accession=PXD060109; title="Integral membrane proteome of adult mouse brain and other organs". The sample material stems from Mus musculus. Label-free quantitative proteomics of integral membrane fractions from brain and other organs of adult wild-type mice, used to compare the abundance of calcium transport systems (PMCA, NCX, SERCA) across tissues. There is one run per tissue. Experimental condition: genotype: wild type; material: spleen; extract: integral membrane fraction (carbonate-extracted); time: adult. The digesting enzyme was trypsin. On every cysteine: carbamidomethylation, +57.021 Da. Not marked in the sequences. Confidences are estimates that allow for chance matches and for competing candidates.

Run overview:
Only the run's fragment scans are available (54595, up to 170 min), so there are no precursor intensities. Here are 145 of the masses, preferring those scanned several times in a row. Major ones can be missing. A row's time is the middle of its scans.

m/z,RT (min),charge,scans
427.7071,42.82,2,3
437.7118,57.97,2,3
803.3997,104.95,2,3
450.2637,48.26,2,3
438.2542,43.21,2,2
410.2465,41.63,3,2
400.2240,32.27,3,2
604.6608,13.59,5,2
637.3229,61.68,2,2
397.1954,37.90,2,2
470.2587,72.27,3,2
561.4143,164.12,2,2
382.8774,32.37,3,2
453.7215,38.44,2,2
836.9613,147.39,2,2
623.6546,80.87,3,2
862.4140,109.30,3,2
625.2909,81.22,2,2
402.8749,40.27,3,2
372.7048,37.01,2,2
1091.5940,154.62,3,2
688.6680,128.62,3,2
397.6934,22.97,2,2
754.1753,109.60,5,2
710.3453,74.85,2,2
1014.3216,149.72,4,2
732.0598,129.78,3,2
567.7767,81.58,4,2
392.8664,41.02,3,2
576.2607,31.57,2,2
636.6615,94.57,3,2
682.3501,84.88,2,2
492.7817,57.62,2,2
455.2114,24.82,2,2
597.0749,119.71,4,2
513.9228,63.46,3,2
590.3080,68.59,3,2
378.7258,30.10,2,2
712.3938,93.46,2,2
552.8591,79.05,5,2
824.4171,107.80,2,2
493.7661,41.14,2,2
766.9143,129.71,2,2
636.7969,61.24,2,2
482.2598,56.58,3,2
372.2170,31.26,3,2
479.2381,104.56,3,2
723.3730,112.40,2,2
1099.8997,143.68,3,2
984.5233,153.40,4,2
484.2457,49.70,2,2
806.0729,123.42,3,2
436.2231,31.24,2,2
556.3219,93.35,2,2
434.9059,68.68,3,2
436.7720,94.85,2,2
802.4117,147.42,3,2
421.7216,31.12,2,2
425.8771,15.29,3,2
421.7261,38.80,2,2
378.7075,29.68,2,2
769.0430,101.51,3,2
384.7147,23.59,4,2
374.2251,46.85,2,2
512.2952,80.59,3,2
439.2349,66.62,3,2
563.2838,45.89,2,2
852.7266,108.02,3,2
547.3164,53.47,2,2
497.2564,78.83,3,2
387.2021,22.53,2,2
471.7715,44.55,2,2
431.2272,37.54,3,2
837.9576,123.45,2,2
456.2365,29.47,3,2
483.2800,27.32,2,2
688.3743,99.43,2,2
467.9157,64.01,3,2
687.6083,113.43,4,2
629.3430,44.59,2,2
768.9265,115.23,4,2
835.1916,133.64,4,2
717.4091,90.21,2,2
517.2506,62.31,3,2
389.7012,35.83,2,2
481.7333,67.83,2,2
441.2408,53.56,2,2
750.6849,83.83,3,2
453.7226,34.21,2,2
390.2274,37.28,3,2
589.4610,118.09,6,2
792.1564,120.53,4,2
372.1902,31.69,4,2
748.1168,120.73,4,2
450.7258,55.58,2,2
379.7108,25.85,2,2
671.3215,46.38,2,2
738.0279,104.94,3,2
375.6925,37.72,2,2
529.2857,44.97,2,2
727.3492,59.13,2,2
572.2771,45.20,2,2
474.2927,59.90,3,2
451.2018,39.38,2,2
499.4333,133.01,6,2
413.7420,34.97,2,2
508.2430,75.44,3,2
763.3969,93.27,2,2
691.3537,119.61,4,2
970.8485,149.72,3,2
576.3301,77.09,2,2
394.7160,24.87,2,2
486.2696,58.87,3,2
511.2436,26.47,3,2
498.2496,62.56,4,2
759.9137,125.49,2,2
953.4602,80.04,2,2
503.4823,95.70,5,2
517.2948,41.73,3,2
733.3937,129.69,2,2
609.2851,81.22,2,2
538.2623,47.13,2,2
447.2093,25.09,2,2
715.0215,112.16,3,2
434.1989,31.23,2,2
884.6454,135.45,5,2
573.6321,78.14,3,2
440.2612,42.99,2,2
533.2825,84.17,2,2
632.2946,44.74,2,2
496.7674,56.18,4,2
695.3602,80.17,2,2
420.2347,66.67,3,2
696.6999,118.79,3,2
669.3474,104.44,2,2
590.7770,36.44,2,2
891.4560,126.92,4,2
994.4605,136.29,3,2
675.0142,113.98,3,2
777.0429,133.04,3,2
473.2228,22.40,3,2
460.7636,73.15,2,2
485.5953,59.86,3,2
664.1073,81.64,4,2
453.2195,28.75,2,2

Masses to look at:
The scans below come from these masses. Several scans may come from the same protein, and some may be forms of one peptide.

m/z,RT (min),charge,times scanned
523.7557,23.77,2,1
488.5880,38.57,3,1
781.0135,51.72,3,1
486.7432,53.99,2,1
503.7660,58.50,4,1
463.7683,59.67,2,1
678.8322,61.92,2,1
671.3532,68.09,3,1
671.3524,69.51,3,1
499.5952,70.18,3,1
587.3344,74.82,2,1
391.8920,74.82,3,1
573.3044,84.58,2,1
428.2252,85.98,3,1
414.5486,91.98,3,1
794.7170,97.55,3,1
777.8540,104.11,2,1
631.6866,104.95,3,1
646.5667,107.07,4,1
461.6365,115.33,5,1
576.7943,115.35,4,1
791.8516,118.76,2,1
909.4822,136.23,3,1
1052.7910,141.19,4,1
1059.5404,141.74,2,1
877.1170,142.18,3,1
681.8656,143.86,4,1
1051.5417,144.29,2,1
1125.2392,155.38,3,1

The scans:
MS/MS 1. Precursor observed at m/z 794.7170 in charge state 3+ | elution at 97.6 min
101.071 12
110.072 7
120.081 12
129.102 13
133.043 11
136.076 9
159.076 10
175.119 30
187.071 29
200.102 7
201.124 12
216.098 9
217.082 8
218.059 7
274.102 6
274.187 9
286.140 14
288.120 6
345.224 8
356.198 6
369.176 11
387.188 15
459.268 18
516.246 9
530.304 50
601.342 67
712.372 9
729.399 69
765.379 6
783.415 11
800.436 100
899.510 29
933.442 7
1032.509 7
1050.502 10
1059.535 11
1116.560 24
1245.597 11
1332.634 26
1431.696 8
Annotated peaks:
* 175.119 = y_1 +R
* 274.187 = y_2 +V
* 345.224 = y_3 +A
* 459.268 = y_4 +N
* 530.304 = y_5 +A
* 601.342 = y_6 +A
* 729.399 = y_7 +Q
* 800.436 = y_8 +A
* 899.510 = y_9 +V
* 1059.535 = y_10 +C
* 1116.560 = y_11 +G
* 1245.597 = y_12 +E
* 1332.634 = y_13 +S
* 1431.696 = y_14 +V
* 187.071 = b_2 +GE
* 286.140 = b_3 +V
* 387.188 = b_4 +T
* 1050.502 = b_10
* 712.372 = y_7-NH3
* 783.415 = y_8-NH3
* 369.176 = b_4-H2O
* 516.246 = b_5-H2O
* 1032.509 = b_10-H2O
* 159.076 = a_2
* 200.102 = internal AQ
* 201.124 = internal VT
* 216.098 = internal SQ
* 217.082 = internal SE
* 218.059 = internal GC
* 274.102 = internal SEG
* 101.071 = Imm-Q
* 120.081 = Imm-F
* 133.043 = Imm-C(cam)
Interpretation: GEVTFTTSQVSEGCVAQAANAVR
ID confidence: 0.99
Not ruled out: none
Protein: Endoglin (Eng, Q63961)

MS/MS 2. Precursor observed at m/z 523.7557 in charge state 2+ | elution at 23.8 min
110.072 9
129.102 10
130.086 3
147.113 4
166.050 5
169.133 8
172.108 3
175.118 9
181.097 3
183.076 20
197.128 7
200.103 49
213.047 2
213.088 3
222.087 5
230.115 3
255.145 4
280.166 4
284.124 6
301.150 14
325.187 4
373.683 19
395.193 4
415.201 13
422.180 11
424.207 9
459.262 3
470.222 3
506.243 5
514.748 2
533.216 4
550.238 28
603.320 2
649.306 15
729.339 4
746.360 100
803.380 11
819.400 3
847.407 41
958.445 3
Annotated peaks:
* 175.118 = y_1 +R
* 422.180 = y_3 +SC
* 550.238 = y_4 +Q
* 649.306 = y_5 +V
* 746.360 = y_6 +P
* 373.683 = y_6++
* 847.407 = y_7 +T
* 424.207 = y_7++
* 200.103 = b_2 +AQ
* 301.150 = b_3 +T
* 533.216 = y_4-NH3
* 729.339 = y_6-NH3
* 415.201 = y_7-H2O++
* 958.445 = y_8-NH3
* 183.076 = b_2-NH3
* 284.124 = b_3-NH3
* 172.108 = a_2
* 514.748 = p-H2O++
* 169.133 = internal PV-CO
* 197.128 = internal PV
* 230.115 = internal QT
* 325.187 = internal PVQ
Interpretation: AQTPVQSCR
ID confidence: 0.99
Not ruled out: none
Protein: Endoglin (Eng, Q63961)

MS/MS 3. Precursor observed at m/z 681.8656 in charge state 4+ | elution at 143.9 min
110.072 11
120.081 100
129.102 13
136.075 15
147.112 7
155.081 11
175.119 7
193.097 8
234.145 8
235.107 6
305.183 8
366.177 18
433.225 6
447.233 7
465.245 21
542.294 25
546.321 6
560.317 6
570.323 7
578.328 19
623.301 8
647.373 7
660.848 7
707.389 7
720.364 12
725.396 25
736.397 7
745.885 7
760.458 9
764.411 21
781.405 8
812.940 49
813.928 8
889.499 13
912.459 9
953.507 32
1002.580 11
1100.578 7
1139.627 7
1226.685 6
Annotated peaks:
* 147.112 = y_1 +K
* 234.145 = y_2 +S
* 305.183 = y_3 +A
* 546.321 = y_5 +LQ
* 647.373 = y_6 +T
* 760.458 = y_7 +L
* 889.499 = y_8 +E
* 1002.580 = y_9 +L
* 1139.627 = y_10 +H
* 570.323 = y_10++
* 1226.685 = y_11 +S
* 764.411 = y_14++ +GML
* 812.940 = y_15++ +P
* 542.294 = y_15+++
* 366.177 = b_3 +EVH
* 465.245 = b_4 +V
* 578.328 = b_5 +L
* 725.396 = b_6 +F
* 953.507 = b_8 +LD
* 1100.578 = b_9 +F
* 129.102 = y_1-H2O
* 447.233 = b_4-H2O
* 560.317 = b_5-H2O
* 707.389 = b_6-H2O
* 155.081 = internal PG
* 110.072 = Imm-H
* 120.081 = Imm-F
Interpretation: EVHVLFLDFPGMLSHLELTLQASK
ID confidence: 0.99
Not ruled out: none
Protein: Endoglin (Eng, Q63961)

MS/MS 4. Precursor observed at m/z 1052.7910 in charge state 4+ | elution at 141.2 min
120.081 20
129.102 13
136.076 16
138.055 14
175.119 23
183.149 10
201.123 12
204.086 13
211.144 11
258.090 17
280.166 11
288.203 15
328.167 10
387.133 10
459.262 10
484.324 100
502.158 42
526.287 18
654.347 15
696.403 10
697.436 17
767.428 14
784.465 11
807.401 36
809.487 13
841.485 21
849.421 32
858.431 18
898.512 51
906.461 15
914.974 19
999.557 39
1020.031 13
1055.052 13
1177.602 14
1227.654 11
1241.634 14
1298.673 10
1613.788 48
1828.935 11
Annotated peaks:
* 175.119 = y_1 +R
* 288.203 = y_2 +L
* 484.324 = y_4 +PV
* 697.436 = y_7 +GGV
* 784.465 = y_8 +S
* 841.485 = y_9 +G
* 898.512 = y_10 +G
* 999.557 = y_11 +T
* 1227.654 = y_13 +DL
* 1613.788 = y_16 +PCE
* 807.401 = y_16++
* 211.144 = b_2 +IP
* 459.262 = b_4 +TF
* 858.431 = b_15++
* 1828.935 = b_16 +L
* 914.974 = b_16++
* 1020.031 = b_18++ +PL
* 1177.602 = b_21++ +SLD
* 1241.634 = b_22++ +Q
* 767.428 = y_8-NH3
* 849.421 = b_15-H2O++
* 906.461 = b_16-NH3++
* 1055.052 = b_19-NH3++
* 183.149 = a_2
* 201.123 = internal LS
* 258.090 = internal PC
* 387.133 = internal PCE
* 502.158 = internal PCED
* 526.287 = internal PLSLD
* 654.347 = internal PLSLDQ
* 120.081 = Imm-F
* 136.076 = Imm-Y
Interpretation: IPTFPQLLTDGHYMTLPLSLDQLPCEDLTGGSGGVPVLR
ID confidence: 0.90
Not ruled out: none
Protein: Uroplakin 3B (Upk3b, A0A0R4J0S8)

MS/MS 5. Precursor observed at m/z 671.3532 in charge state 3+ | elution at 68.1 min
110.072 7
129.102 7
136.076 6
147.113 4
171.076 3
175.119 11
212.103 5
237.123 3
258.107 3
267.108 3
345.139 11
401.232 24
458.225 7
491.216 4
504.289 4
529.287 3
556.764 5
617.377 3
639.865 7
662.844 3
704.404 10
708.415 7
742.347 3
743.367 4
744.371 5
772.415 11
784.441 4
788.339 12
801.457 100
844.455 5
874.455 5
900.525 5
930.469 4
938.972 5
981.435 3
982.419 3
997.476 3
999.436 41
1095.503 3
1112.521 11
Annotated peaks:
* 175.119 = y_1 +R
* 504.289 = y_4 +SNK
* 617.377 = y_5 +I
* 704.404 = y_6 +S
* 801.457 = y_7 +P
* 401.232 = y_7++
* 900.525 = y_8 +V
* 171.076 = b_2 +[Formyl]-AA
* 258.107 = b_3 +S
* 788.339 = b_8
* 999.436 = b_10 +PN
* 1112.521 = b_11 +L
* 556.764 = b_11++
* 981.435 = b_10-H2O
* 982.419 = b_10-NH3
* 491.216 = b_10-H2O++
* 1095.503 = b_11-NH3
* 212.103 = internal PN
Interpretation: [Formyl]-AASGTKEDPNLVPSISNKR
ID confidence: 0.85
Not ruled out: something else - 0.15
Protein: Cytochrome c oxidase subunit 5B, mitochondrial (Cox5b, P19536)

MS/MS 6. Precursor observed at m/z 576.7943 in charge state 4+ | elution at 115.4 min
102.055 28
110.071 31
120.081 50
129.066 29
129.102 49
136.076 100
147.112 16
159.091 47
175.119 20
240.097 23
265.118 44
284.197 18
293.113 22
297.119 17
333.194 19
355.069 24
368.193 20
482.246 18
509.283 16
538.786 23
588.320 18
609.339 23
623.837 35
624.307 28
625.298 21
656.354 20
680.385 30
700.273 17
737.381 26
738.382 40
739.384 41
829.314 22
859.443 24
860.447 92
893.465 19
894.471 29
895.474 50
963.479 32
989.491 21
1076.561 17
Annotated peaks:
* 147.112 = y_1 +K
* 333.194 = y_2 +W
* 963.479 = y_8
* 482.246 = y_8++
* 1076.561 = y_9 +L
* 538.786 = y_9++
* 588.320 = y_10++ +V
* 623.837 = y_11++ +A
* 680.385 = y_12++ +L
* 129.102 = y_1-H2O
* 700.273 = b_6-NH3
* 829.314 = b_7-NH3
* 284.197 = internal VLA
* 102.055 = Imm-E
* 110.071 = Imm-H
* 159.091 = Imm-W
Interpretation: QGCKNEEVLAVLGHELGHWK
ID confidence: 0.90
Not ruled out: none
Protein: CAAX prenyl protease 1 homolog (Zmpste24, Q80W54)

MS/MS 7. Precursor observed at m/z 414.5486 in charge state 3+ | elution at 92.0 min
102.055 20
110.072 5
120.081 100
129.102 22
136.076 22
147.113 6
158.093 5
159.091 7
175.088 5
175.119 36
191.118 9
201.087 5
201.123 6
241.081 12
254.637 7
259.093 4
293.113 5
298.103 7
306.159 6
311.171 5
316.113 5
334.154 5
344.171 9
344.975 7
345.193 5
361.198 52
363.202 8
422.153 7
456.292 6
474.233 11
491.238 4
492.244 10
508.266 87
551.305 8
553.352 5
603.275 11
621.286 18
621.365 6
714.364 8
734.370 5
Annotated peaks:
* 175.119 = y_1 +R
* 361.198 = y_2 +W
* 508.266 = y_3 +F
* 254.637 = y_3++
* 363.202 = b_3 +KAY
* 492.244 = b_4 +E
* 621.286 = b_5 +E
* 734.370 = b_6 +L
* 158.093 = y_1-NH3
* 344.171 = y_2-NH3
* 491.238 = y_3-NH3
* 345.193 = b_3-H2O
* 474.233 = b_4-H2O
* 603.275 = b_5-H2O
* 241.081 = internal EE-H2O
* 259.093 = internal EE
* 293.113 = internal YE
* 306.159 = internal FW-CO
* 334.154 = internal FW
* 422.153 = internal YEE
* 102.055 = Imm-E
* 120.081 = Imm-F
* 136.076 = Imm-Y
* 159.091 = Imm-W
Interpretation: KAYEELFWR
ID confidence: 0.99
Not ruled out: none
Protein: Inactive ubiquitin thioesterase OTULINL (Otulinl, Q3TVP5)

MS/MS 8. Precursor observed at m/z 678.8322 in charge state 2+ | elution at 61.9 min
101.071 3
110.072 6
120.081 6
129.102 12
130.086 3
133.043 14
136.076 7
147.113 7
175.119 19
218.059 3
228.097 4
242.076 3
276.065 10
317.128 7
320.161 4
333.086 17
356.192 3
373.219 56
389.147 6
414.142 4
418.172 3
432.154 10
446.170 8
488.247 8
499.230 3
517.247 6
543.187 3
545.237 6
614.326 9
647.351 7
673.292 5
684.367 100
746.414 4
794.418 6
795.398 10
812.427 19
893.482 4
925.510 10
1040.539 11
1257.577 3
Annotated peaks:
* 175.119 = y_1 +R
* 373.219 = y_3 +PT
* 488.247 = y_4 +D
* 684.367 = y_6 +PV
* 812.427 = y_7 +Q
* 925.510 = y_8 +L
* 1040.539 = y_9 +D
* 1257.577 = y_11 +GC
* 317.128 = b_3 +VGC
* 432.154 = b_4 +D
* 545.237 = b_5 +L
* 673.292 = b_6 +Q
* 356.192 = y_3-NH3
* 794.418 = y_7-H2O
* 795.398 = y_7-NH3
* 414.142 = b_4-H2O
* 129.102 = a_2
* 517.247 = a_5
* 218.059 = internal GC
* 276.065 = internal CD
* 333.086 = internal GCD
* 389.147 = internal CDL
* 446.170 = internal GCDL
* 101.071 = Imm-Q
* 133.043 = Imm-C(cam)
Interpretation: VGCDLQPVDPTR
ID confidence: 0.99
Not ruled out: none
Protein: Endoglin (Eng, Q63961)

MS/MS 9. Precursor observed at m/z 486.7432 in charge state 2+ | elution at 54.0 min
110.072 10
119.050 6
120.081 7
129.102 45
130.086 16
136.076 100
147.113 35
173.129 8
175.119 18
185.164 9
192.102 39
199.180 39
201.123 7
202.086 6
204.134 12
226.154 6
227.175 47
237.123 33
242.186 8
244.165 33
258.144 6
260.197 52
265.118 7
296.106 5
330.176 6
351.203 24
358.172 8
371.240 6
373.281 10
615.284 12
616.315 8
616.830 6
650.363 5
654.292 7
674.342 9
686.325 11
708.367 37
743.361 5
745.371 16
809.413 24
Annotated peaks:
* 147.113 = y_1 +K
* 204.134 = y_2 +G
* 351.203 = y_3 +F
* 708.367 = y_7
* 809.413 = y_8 +T
* 265.118 = b_2 +YT
* 129.102 = y_1-H2O
* 130.086 = y_1-NH3
* 237.123 = a_2
* 358.172 = internal GSNV
* 120.081 = Imm-F
* 136.076 = Imm-Y
Interpretation: YTGSNVFGK
ID confidence: 0.99
Not ruled out: none
Protein: Inactive ubiquitin thioesterase OTULINL (Otulinl, Q3TVP5)

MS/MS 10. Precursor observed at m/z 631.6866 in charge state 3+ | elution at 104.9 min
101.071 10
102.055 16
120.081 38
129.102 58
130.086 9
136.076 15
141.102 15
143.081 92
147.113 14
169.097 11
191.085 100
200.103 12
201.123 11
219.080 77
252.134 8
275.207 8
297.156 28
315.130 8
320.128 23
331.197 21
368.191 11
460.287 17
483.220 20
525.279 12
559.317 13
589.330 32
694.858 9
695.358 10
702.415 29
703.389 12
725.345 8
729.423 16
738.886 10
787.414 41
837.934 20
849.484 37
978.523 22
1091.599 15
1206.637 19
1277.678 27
Annotated peaks:
* 559.317 = y_5
* 729.423 = y_7 +GL
* 101.071 = Imm-Q
* 102.055 = Imm-E
Interpretation: VKGVELPDTPQGLIAEAR
ID confidence: 0.60
Not ruled out: something else - 0.40
Protein: Endoglin (Eng, Q63961), if the peptide is right
Probable second peptide in the scan: SMTPAQADLEFLENAKK (3+, m/z 631.65): y_1 147.113, b_2 219.080, y_2 275.207, b_3 320.128, y_4 460.287, y_5 589.330, y_6 702.415, y_7 849.484, y_8 978.523, y_10 1206.637, y_11 1277.678

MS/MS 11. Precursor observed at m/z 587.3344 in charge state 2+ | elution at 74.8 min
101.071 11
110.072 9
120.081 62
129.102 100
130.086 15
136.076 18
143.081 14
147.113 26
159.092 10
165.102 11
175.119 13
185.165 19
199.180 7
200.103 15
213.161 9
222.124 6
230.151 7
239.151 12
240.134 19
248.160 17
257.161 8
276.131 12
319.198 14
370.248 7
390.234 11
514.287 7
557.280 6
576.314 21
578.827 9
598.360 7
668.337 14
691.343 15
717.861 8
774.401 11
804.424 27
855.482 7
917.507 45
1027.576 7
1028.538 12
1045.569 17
Annotated peaks:
* 147.113 = y_1 +K
* 248.160 = y_2 +T
* 319.198 = y_3 +A
* 390.234 = y_4 +A
* 576.314 = y_5 +W
* 691.343 = y_6 +D
* 804.424 = y_7 +L
* 917.507 = y_8 +I
* 1045.569 = y_9 +Q
* 257.161 = b_2 +KQ
* 370.248 = b_3 +I
* 598.360 = b_5 +LD
* 855.482 = b_7 +WA
* 1027.576 = b_9 +AT
* 514.287 = b_9++
* 129.102 = y_1-H2O
* 130.086 = y_1-NH3
* 230.151 = y_2-H2O
* 1028.538 = y_9-NH3
* 239.151 = b_2-H2O
* 240.134 = b_2-NH3
* 578.827 = p-NH3++
* 143.081 = internal AA
* 101.071 = Imm-Q
* 159.092 = Imm-W
Interpretation: KQILDWAATK
ID confidence: 0.99
Not ruled out: none
Protein: Endoglin (Eng, Q63961)

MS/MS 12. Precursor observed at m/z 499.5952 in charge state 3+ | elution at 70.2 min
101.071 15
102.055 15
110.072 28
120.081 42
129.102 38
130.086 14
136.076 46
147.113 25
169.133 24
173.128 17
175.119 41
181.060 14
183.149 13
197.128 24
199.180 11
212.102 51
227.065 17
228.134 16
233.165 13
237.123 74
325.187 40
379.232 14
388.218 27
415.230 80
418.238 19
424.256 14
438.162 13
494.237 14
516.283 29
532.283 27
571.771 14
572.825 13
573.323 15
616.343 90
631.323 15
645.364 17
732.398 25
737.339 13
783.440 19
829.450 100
Annotated peaks:
* 175.119 = y_1 +R
* 532.283 = y_4 +S[Formyl]NK
* 645.364 = y_5 +I
* 732.398 = y_6 +S
* 829.450 = y_7 +P
* 415.230 = y_7++
* 418.238 = y_11+++
* 227.065 = b_2-H2O
* 438.162 = b_4-H2O
* 102.055 = a_1
* 325.187 = internal PNL
* 424.256 = internal PNLV
Interpretation: EDPNLVPSIS[Formyl]NKR
ID confidence: 0.35
Not ruled out: EDPNLVPSISNK[Formyl]R - 0.05; something else - 0.60
Protein: Cytochrome c oxidase subunit 5B, mitochondrial (Cox5b, P19536), if the peptide is right

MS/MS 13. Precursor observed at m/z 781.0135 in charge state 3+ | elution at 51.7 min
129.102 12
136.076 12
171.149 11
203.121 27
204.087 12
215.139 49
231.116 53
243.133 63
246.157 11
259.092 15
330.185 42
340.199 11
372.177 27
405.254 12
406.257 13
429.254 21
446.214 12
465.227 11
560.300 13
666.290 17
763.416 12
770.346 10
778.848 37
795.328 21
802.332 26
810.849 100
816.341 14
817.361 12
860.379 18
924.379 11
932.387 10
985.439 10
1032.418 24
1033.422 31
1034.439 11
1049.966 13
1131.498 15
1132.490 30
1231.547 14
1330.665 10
Annotated peaks:
* 246.157 = y_2 +AR
* 666.290 = y_6
* 795.328 = y_7 +E
* 924.379 = y_8 +E
* 810.849 = y_14++
* 860.379 = y_15++ +V
* 985.439 = y_17++ +YS
* 1049.966 = y_18++ +E
* 243.133 = b_2 +LE
* 372.177 = b_3 +E
* 1034.439 = y_9-H2O
* 778.848 = y_14-CH4SO++
* 802.332 = y_14-NH3++
* 215.139 = a_2
* 259.092 = internal EE
* 340.199 = internal PNK
* 136.076 = Imm-Y
Interpretation: LEEYSVPNKDNQEESGM[Oxidation]EAR
ID confidence: 0.90
Not ruled out: none
Protein: CAAX prenyl protease 1 homolog (Zmpste24, Q80W54)

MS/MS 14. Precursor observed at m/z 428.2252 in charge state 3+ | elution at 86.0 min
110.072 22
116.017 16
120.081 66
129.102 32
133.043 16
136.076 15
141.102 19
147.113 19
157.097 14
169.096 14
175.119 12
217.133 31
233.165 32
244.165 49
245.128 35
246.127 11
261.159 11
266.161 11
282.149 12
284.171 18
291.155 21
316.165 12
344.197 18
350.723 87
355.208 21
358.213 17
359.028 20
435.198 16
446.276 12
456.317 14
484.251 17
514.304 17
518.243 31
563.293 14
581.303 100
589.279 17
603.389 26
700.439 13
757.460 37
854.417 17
Annotated peaks:
* 147.113 = y_1 +K
* 284.171 = y_2 +H
* 355.208 = y_3 +A
* 484.251 = y_4 +E
* 581.303 = y_5 +P
* 291.155 = y_5++
* 854.417 = y_7 +CL
* 169.096 = b_2 +AP
* 316.165 = b_3 +F
* 589.279 = b_5 +LC
* 129.102 = y_1-H2O
* 266.161 = y_2-H2O
* 563.293 = y_5-H2O
* 282.149 = y_5-H2O++
* 141.102 = a_2
* 358.213 = internal PFL
* 435.198 = internal PEAH
* 518.243 = internal PFLC
* 110.072 = Imm-H
* 120.081 = Imm-F
* 133.043 = Imm-C(cam)
Interpretation: APFLCLPEAHK
ID confidence: 0.99
Not ruled out: none
Protein: Endoglin (Eng, Q63961)

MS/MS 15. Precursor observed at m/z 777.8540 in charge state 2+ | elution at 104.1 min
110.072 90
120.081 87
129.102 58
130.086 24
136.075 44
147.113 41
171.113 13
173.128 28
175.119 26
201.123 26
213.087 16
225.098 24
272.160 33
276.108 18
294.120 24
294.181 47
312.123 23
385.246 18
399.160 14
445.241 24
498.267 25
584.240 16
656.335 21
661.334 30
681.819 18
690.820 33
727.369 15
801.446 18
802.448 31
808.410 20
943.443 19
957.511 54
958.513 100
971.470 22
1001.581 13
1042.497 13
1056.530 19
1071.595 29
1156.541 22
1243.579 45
Annotated peaks:
* 147.113 = y_1 +K
* 294.181 = y_2 +F
* 498.267 = y_4 +GF
* 661.334 = y_5 +Y
* 808.410 = y_6 +F
* 971.470 = y_7 +Y
* 1042.497 = y_8 +A
* 1156.541 = y_9 +N
* 1243.579 = y_10 +S
* 690.820 = y_11++ +H
* 399.160 = b_4
* 584.240 = b_6 +NA
* 129.102 = y_1-H2O
* 130.086 = y_1-NH3
* 681.819 = y_11-H2O++
* 294.120 = b_3-H2O
* 225.098 = internal SH
* 110.072 = Imm-H
* 120.081 = Imm-F
* 136.075 = Imm-Y
Interpretation: SSHSNAYFYGFFK
ID confidence: 0.99
Not ruled out: none
Protein: CAAX prenyl protease 1 homolog (Zmpste24, Q80W54)

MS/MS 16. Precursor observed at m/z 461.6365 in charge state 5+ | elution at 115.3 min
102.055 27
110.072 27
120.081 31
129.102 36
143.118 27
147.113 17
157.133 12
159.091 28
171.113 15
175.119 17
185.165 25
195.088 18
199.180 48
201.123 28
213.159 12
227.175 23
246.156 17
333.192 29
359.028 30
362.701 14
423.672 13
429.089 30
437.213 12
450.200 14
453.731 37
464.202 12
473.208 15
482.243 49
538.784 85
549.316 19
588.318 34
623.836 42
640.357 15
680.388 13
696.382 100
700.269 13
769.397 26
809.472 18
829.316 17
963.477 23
Same neutral mass as scan 6, at another charge and at about the same time. The peaks in common include scan 6's y_1, y_2, y_8, y_8++, y_9++, y_10++ and y_11++.
Annotated peaks:
* 147.113 = y_1 +K
* 333.192 = y_2 +W
* 640.357 = y_5 +LGH
* 769.397 = y_6 +E
* 453.731 = y_7++ +H
* 963.477 = y_8 +G
* 482.243 = y_8++
* 538.784 = y_9++ +L
* 588.318 = y_10++ +V
* 623.836 = y_11++ +A
* 423.672 = b_7++
* 473.208 = b_8++ +V
* 129.102 = y_1-H2O
* 700.269 = b_6-NH3
* 829.316 = b_7-NH3
* 464.202 = b_8-H2O++
* 143.118 = internal AV-CO
* 171.113 = internal AV
* 185.165 = internal VL-CO
* 195.088 = internal GH
* 213.159 = internal VL
* 437.213 = internal LGHE
* 102.055 = Imm-E
* 110.072 = Imm-H
* 159.091 = Imm-W
Interpretation: QGCKNEEVLAVLGHELGHWK
ID confidence: 0.99
Not ruled out: none
Protein: CAAX prenyl protease 1 homolog (Zmpste24, Q80W54)

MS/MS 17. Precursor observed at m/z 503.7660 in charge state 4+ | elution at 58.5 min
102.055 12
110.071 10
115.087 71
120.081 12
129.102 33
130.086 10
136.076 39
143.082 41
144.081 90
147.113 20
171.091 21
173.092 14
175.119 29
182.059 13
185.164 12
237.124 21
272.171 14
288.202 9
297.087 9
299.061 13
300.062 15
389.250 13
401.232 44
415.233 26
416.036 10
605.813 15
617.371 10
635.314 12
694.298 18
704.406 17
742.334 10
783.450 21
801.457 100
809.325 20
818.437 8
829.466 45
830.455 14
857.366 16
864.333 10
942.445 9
Annotated peaks:
* 175.119 = y_1 +R
* 617.371 = y_5
* 704.406 = y_6 +S
* 801.457 = y_7 +P
* 401.232 = y_7++
* 143.082 = b_2 +AA
* 783.450 = y_7-H2O
* 115.087 = a_2
* 102.055 = Imm-E
Interpretation: AAS[Formyl]GTKEDPNLVPSISNKR
ID confidence: 0.15
Not ruled out: AASGT[Formyl]KEDPNLVPSISNKR - 0.10; AASGTK[Formyl]EDPNLVPSISNKR - 0.05; [Formyl]-AASGTKEDPNLVPSISNKR - 0.05; something else - 0.65
Protein: Cytochrome c oxidase subunit 5B, mitochondrial (Cox5b, P19536), if the peptide is right

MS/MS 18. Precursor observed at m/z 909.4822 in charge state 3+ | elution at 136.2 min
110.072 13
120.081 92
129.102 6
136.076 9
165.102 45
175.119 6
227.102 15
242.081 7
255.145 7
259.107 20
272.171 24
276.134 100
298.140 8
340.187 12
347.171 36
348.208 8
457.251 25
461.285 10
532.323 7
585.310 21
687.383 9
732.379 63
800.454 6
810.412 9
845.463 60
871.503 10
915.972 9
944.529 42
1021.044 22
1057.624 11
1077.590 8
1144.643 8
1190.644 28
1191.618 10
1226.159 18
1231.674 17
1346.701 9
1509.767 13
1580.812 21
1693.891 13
Annotated peaks:
* 175.119 = y_1 +R
* 272.171 = y_2 +P
* 457.251 = y_4 +GQ
* 585.310 = y_5 +Q
* 732.379 = y_6 +F
* 845.463 = y_7 +I
* 944.529 = y_8 +V
* 1144.643 = y_10 +SL
* 1231.674 = y_11 +S
* 1346.701 = y_12 +D
* 1509.767 = y_13 +Y
* 1580.812 = y_14 +A
* 1693.891 = y_15 +L
* 915.972 = y_16++ +H
* 1021.044 = y_18++ +PL
* 1077.590 = y_19++ +I
* 1190.644 = y_21++ +PE
* 1226.159 = y_22++ +A
* 276.134 = b_2 +FQ
* 347.171 = b_3 +A
* 255.145 = y_2-NH3
* 259.107 = b_2-NH3
* 227.102 = internal PE
* 298.140 = internal APE
* 340.187 = internal PEI
* 461.285 = internal IPLH
* 532.323 = internal PLHLA
* 687.383 = internal PEIPLH
* 110.072 = Imm-H
* 120.081 = Imm-F
* 136.076 = Imm-Y
Interpretation: FQAPEIPLHLAYDSSLVIFQGQPR
ID confidence: 0.99
Not ruled out: none
Protein: Endoglin (Eng, Q63961)

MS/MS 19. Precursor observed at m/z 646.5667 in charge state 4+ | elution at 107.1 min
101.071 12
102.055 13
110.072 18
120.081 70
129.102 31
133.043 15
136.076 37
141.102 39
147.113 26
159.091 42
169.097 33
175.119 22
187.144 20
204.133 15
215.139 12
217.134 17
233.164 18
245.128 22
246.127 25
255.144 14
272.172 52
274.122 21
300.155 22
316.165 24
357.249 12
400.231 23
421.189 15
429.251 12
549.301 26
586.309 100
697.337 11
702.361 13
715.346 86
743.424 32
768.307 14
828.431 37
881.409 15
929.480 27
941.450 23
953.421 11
Relative to scan 14, this peptide measures about 1300.58 Da heavier. The peaks in common include that scan's b_2 and b_3. Moved by the same mass, divided by the ion's charge: scan 14's y_5++ to 941.450 (y_16++ here).
Annotated peaks:
* 175.119 = y_1 +R
* 272.172 = y_2 +P
* 400.231 = y_3 +Q
* 586.309 = y_4 +W
* 715.346 = y_5 +E
* 828.431 = y_6 +L
* 929.480 = y_7 +T
* 941.450 = y_16++
* 169.097 = b_2 +AP
* 316.165 = b_3 +F
* 429.251 = b_4 +L
* 702.361 = b_6 +CL
* 255.144 = y_2-NH3
* 697.337 = y_5-H2O
* 141.102 = a_2
* 187.144 = internal TL-CO
* 215.139 = internal TL
* 217.134 = internal PF-CO
* 245.128 = internal PF
* 246.127 = internal LC-CO
* 274.122 = internal LC
* 421.189 = internal FLC
* 101.071 = Imm-Q
* 102.055 = Imm-E
* 110.072 = Imm-H
* 120.081 = Imm-F
* 133.043 = Imm-C(cam)
* 159.091 = Imm-W
Interpretation: APFLCLPEAHKDM[Oxidation]GATLEWQPR
ID confidence: 0.99
Not ruled out: none
Protein: Endoglin (Eng, Q63961)

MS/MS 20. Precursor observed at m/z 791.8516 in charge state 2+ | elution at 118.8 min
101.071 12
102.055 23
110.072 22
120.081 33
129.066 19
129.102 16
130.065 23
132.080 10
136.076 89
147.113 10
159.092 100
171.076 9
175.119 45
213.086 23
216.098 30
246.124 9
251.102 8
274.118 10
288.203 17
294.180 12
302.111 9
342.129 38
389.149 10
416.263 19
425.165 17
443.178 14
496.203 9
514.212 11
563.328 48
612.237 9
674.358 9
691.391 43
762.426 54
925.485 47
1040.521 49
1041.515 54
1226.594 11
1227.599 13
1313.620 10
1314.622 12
Annotated peaks: none
Interpretation: no peptide assigned

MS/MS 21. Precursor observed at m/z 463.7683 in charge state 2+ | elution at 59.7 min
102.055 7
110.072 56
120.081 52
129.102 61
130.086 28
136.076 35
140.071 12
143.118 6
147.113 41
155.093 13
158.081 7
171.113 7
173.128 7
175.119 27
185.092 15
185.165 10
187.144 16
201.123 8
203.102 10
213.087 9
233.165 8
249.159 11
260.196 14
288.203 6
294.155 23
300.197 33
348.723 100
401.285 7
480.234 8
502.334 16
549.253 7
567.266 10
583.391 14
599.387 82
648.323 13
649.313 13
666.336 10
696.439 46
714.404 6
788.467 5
Annotated peaks:
* 175.119 = y_1 +R
* 288.203 = y_2 +I
* 401.285 = y_3 +L
* 502.334 = y_4 +T
* 599.387 = y_5 +P
* 300.197 = y_5++
* 696.439 = y_6 +P
* 348.723 = y_6++
* 213.087 = b_2-H2O
* 102.055 = a_1
* 203.102 = a_2
Interpretation: ETPPTLIR
ID confidence: 0.99
Not ruled out: none
Protein: V-type proton ATPase 116 kDa subunit a 2 (Atp6v0a2, P15920)

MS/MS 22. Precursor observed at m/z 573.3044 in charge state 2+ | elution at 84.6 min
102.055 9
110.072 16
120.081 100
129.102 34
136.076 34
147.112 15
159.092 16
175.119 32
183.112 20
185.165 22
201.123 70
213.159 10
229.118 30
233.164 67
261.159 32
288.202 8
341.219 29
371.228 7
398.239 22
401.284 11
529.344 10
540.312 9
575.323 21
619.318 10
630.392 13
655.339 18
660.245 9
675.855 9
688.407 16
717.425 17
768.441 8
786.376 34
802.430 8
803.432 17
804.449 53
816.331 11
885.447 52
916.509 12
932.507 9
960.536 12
Annotated peaks:
* 147.112 = y_1 +K
* 341.219 = y_3 +PP
* 398.239 = y_4 +G
* 540.312 = y_6 +AA
* 655.339 = y_7 +D
* 786.376 = y_8 +M
* 885.447 = y_9 +V
* 261.159 = b_2 +FL
* 129.102 = y_1-H2O
* 233.164 = a_2
* 185.165 = internal LV-CO
* 213.159 = internal LV
* 120.081 = Imm-F
Interpretation: FLVMDAAGPPK
ID confidence: 0.99
Not ruled out: none
Protein: Uroplakin 3B (Upk3b, A0A0R4J0S8)

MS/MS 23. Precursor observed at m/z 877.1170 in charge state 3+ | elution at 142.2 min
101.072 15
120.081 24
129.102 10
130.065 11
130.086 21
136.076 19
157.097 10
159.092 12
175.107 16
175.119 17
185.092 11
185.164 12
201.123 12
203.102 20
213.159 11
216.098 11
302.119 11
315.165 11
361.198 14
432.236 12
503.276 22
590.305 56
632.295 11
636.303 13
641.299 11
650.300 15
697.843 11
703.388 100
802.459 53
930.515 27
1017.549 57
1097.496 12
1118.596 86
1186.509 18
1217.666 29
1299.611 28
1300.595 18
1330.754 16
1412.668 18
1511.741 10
Annotated peaks:
* 175.119 = y_1 +R
* 361.198 = y_2 +W
* 432.236 = y_3 +A
* 503.276 = y_4 +A
* 590.305 = y_5 +S
* 703.388 = y_6 +L
* 802.459 = y_7 +V
* 930.515 = y_8 +Q
* 1017.549 = y_9 +S
* 1118.596 = y_10 +T
* 1217.666 = y_11 +V
* 1330.754 = y_12 +L
* 203.102 = b_2 +TT
* 1186.509 = b_11
* 1299.611 = b_12 +I
* 650.300 = b_12++
* 1412.668 = b_13 +L
* 1511.741 = b_14 +V
* 185.092 = b_2-H2O
* 641.299 = b_12-H2O++
* 697.843 = b_13-H2O++
* 175.107 = a_2
* 185.164 = internal LV-CO
* 201.123 = internal VT
* 213.159 = internal LV
* 216.098 = internal SQ
* 315.165 = internal SQV
* 101.072 = Imm-Q
* 159.092 = Imm-W
Interpretation: TTSGSDQVHSWILVTSQVLSAAWR
ID confidence: 0.99
Not ruled out: none
Protein: Inactive ubiquitin thioesterase OTULINL (Otulinl, Q3TVP5)

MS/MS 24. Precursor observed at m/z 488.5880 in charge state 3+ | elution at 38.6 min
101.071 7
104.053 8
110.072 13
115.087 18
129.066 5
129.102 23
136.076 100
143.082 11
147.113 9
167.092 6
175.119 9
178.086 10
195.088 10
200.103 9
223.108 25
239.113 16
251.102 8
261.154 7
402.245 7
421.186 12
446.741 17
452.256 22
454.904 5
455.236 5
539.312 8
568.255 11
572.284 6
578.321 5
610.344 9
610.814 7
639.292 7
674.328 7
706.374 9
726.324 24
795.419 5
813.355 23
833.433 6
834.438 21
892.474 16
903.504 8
Annotated peaks:
* 175.119 = y_1 +R
* 402.245 = y_3 +VQ
* 610.344 = y_5 +AH
* 795.419 = y_7 +GQ
* 892.474 = y_8 +P
* 446.741 = y_8++
* 454.904 = y_12+++
* 239.113 = b_2 +TH
* 572.284 = b_5 +GLY
* 101.071 = Imm-Q
* 110.072 = Imm-H
* 136.076 = Imm-Y
* 455.236 = y_12+++ 13C
Interpretation: THGLYPGQAHVQR
ID confidence: 0.99
Not ruled out: none
Protein: V-type proton ATPase 116 kDa subunit a 2 (Atp6v0a2, P15920)

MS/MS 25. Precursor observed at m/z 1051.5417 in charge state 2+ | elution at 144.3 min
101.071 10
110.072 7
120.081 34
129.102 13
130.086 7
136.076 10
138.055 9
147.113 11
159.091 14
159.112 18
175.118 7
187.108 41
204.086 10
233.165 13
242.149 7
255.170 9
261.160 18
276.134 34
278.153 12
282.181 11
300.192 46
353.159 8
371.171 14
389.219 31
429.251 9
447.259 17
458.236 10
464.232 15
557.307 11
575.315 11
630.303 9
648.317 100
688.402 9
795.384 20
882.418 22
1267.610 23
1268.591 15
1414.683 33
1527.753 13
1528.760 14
Annotated peaks:
* 147.113 = y_1 +K
* 278.153 = y_2 +M
* 464.232 = y_3 +W
* 648.317 = y_5 +PS
* 795.384 = y_6 +F
* 882.418 = y_7 +S
* 1267.610 = y_11
* 1414.683 = y_12 +F
* 1527.753 = y_13 +I
* 187.108 = b_2 +SV
* 300.192 = b_3 +L
* 447.259 = b_4 +F
* 575.315 = b_5 +Q
* 688.402 = b_6 +I
* 129.102 = y_1-H2O
* 130.086 = y_1-NH3
* 630.303 = y_5-H2O
* 282.181 = b_3-H2O
* 429.251 = b_4-H2O
* 557.307 = b_5-H2O
* 159.112 = a_2
* 233.165 = internal LF-CO
* 242.149 = internal QI
* 261.160 = internal LF
* 276.134 = internal FQ
* 353.159 = internal PSW-H2O
* 371.171 = internal PSW
* 389.219 = internal LFQ
* 101.071 = Imm-Q
* 120.081 = Imm-F
* 159.091 = Imm-W
* 1528.760 = y_13 13C
Interpretation: SVLFQIFSQGLSFPSWMK
ID confidence: 0.99
Not ruled out: none
Protein: Inactive ubiquitin thioesterase OTULINL (Otulinl, Q3TVP5)

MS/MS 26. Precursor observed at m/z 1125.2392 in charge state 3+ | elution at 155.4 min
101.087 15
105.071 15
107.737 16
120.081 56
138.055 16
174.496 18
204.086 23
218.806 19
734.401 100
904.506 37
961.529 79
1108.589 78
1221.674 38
Annotated peaks:
* 734.401 = y_5
* 904.506 = y_7 +GI
* 961.529 = y_8 +G
* 1108.589 = y_9 +F
* 1221.674 = y_10 +L
* 120.081 = Imm-F
Interpretation: STFSFWSGLYSEVEGTFILLFGGIPYLWR as its M+1 isotope
ID confidence: 0.60
Not ruled out: something else - 0.40
Protein: CAAX prenyl protease 1 homolog (Zmpste24, Q80W54), if the peptide is right

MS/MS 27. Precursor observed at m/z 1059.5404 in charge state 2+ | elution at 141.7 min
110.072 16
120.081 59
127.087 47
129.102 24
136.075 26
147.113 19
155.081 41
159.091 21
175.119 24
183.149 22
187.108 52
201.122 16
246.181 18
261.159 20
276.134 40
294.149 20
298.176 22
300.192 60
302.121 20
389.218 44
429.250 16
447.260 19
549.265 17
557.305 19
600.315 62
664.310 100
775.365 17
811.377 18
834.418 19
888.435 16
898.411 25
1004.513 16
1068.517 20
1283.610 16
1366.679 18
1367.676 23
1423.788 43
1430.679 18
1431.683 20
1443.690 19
Compared with scan 25, the neutral mass is about 16.00 Da heavier. Shared peaks include that scan's b_2, b_3, b_4 and y_1. Moved by the same mass: scan 25's y_2 to 294.149, y_5 to 664.310, y_6 to 811.377, y_7 to 898.411, y_11 to 1283.610.
Annotated peaks:
* 147.113 = y_1 +K
* 294.149 = y_2 +M[Oxidation]
* 664.310 = y_5 +PSW
* 811.377 = y_6 +F
* 898.411 = y_7 +S
* 1068.517 = y_9 +GL
* 1283.610 = y_11 +SQ
* 1430.679 = y_12 +F
* 187.108 = b_2 +SV
* 300.192 = b_3 +L
* 447.260 = b_4 +F
* 129.102 = y_1-H2O
* 600.315 = y_5-CH4SO
* 834.418 = y_7-CH4SO
* 1004.513 = y_9-CH4SO
* 1366.679 = y_12-CH4SO
* 429.250 = b_4-H2O
* 557.305 = b_5-H2O
* 201.122 = internal LS
* 261.159 = internal LF
* 276.134 = internal FQ
* 389.218 = internal LFQ
* 120.081 = Imm-F
* 159.091 = Imm-W
* 1367.676 = y_12-CH4SO 13C
* 1431.683 = y_12 13C
Interpretation: SVLFQIFSQGLSFPSWM[Oxidation]K
ID confidence: 0.99
Not ruled out: none
Protein: Inactive ubiquitin thioesterase OTULINL (Otulinl, Q3TVP5)

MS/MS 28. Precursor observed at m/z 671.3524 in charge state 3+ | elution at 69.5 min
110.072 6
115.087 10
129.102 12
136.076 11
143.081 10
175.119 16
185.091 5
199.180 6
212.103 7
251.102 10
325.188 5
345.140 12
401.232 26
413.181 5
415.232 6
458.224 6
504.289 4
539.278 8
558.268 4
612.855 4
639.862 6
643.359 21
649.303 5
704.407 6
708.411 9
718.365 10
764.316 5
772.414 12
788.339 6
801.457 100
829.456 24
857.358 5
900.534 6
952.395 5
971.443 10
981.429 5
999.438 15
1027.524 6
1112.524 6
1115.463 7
Annotated peaks:
* 175.119 = y_1 +R
* 504.289 = y_4 +SNK
* 704.407 = y_6 +SI
* 801.457 = y_7 +P
* 401.232 = y_7++
* 900.534 = y_8 +V
* 612.855 = y_11++ +PNL
* 143.081 = b_2 +AA
* 788.339 = b_8
* 999.438 = b_10 +PN
* 1112.524 = b_11 +L
* 212.103 = b_3-H2O
* 981.429 = b_10-H2O
* 115.087 = a_2
* 971.443 = a_10
* 185.091 = internal PS
* 325.188 = internal PNL
* 345.140 = internal ASGT[Formyl]
Interpretation: AASGT[Formyl]KEDPNLVPSISNKR
ID confidence: 0.25
Not ruled out: AAS[Formyl]GTKEDPNLVPSISNKR - 0.10; [Formyl]-AASGTKEDPNLVPSISNKR - 0.05; something else - 0.60
Protein: Cytochrome c oxidase subunit 5B, mitochondrial (Cox5b, P19536), if the peptide is right

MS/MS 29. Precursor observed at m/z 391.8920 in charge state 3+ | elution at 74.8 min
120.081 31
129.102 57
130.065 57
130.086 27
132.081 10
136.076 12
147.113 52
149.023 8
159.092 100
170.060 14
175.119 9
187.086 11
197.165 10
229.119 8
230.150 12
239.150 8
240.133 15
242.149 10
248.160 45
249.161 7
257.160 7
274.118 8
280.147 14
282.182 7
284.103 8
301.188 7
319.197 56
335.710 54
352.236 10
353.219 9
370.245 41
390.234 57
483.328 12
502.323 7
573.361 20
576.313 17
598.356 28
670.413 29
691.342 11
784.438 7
Same neutral mass as scan 11, at another charge and at about the same time. The peaks in common include that scan's b_3, b_5, y_1, y_2, y_3, y_4, y_5 and y_6.
Annotated peaks:
* 147.113 = y_1 +K
* 248.160 = y_2 +T
* 319.197 = y_3 +A
* 390.234 = y_4 +A
* 576.313 = y_5 +W
* 691.342 = y_6 +D
* 257.160 = b_2 +KQ
* 370.245 = b_3 +I
* 483.328 = b_4 +L
* 598.356 = b_5 +D
* 784.438 = b_6 +W
* 129.102 = y_1-H2O
* 130.086 = y_1-NH3
* 230.150 = y_2-H2O
* 301.188 = y_3-H2O
* 280.147 = y_5-NH3++
* 239.150 = b_2-H2O
* 240.133 = b_2-NH3
* 120.081 = b_2-H2O++
* 352.236 = b_3-H2O
* 353.219 = b_3-NH3
* 229.119 = internal LD
* 242.149 = internal QI
* 159.092 = Imm-W
Interpretation: KQILDWAATK
ID confidence: 0.99
Not ruled out: none
Protein: Endoglin (Eng, Q63961)

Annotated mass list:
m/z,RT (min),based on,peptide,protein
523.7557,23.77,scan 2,AQTPVQSCR,Eng
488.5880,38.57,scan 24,THGLYPGQAHVQR,Atp6v0a2
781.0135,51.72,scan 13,LEEYSVPNKDNQEESGM[Oxidation]EAR,Zmpste24
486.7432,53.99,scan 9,YTGSNVFGK,Otulinl
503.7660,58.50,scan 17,AAS[Formyl]GTKEDPNLVPSISNKR (only a guess),"Cox5b, if the peptide is right"
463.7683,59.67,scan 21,ETPPTLIR,Atp6v0a2
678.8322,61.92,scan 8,VGCDLQPVDPTR,Eng
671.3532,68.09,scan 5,[Formyl]-AASGTKEDPNLVPSISNKR,Cox5b
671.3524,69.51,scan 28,AASGT[Formyl]KEDPNLVPSISNKR (only a guess),"Cox5b, if the peptide is right"
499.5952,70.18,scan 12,EDPNLVPSIS[Formyl]NKR (only a guess),"Cox5b, if the peptide is right"
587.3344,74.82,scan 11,KQILDWAATK,Eng
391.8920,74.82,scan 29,KQILDWAATK,Eng
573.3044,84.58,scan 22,FLVMDAAGPPK,Upk3b
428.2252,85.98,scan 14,APFLCLPEAHK,Eng
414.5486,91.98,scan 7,KAYEELFWR,Otulinl
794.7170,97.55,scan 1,GEVTFTTSQVSEGCVAQAANAVR,Eng
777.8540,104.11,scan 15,SSHSNAYFYGFFK,Zmpste24
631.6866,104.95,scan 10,VKGVELPDTPQGLIAEAR (uncertain),"Eng, if the peptide is right"
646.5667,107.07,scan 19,APFLCLPEAHKDM[Oxidation]GATLEWQPR,Eng
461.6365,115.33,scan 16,QGCKNEEVLAVLGHELGHWK,Zmpste24
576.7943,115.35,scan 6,QGCKNEEVLAVLGHELGHWK,Zmpste24
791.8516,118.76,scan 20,unlabelled,-
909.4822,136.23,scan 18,FQAPEIPLHLAYDSSLVIFQGQPR,Eng
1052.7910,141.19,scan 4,IPTFPQLLTDGHYMTLPLSLDQLPCEDLTGGSGGVPVLR,Upk3b
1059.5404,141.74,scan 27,SVLFQIFSQGLSFPSWM[Oxidation]K,Otulinl
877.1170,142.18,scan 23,TTSGSDQVHSWILVTSQVLSAAWR,Otulinl
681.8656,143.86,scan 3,EVHVLFLDFPGMLSHLELTLQASK,Eng
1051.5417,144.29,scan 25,SVLFQIFSQGLSFPSWMK,Otulinl
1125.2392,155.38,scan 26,STFSFWSGLYSEVEGTFILLFGGIPYLWR as its M+1 isotope (uncertain),"Zmpste24, if the peptide is right"

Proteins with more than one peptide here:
- Scans 1, 2, 3, 8, 11, 14, 18, 19 and 29: 8 peptides of Endoglin (Eng, Q63961). These scans cover residues 29-87, 110-133, 146-155 and 180-210 of its 653 residues. Scan 10 may belong here too.
- Scans 4 and 22: 2 peptides of Uroplakin 3B (Upk3b, A0A0R4J0S8). These scans cover residues 92-130 and 157-167 of its 276 residues.
- Scans 6, 13, 15 and 16: 3 peptides of CAAX prenyl protease 1 homolog (Zmpste24, Q80W54). These scans cover residues 261-273, 284-303 and 322-341 of its 475 residues. Scan 26 may belong here too.
- Scans 7, 9, 23, 25 and 27: 4 peptides of Inactive ubiquitin thioesterase OTULINL (Otulinl, Q3TVP5). These scans cover residues 16-39, 113-121, 140-157 and 187-195 of its 353 residues.
- Scans 21 and 24: 2 peptides of V-type proton ATPase 116 kDa subunit a 2 (Atp6v0a2, P15920). These scans cover residues 364-371 and 638-650 of its 856 residues.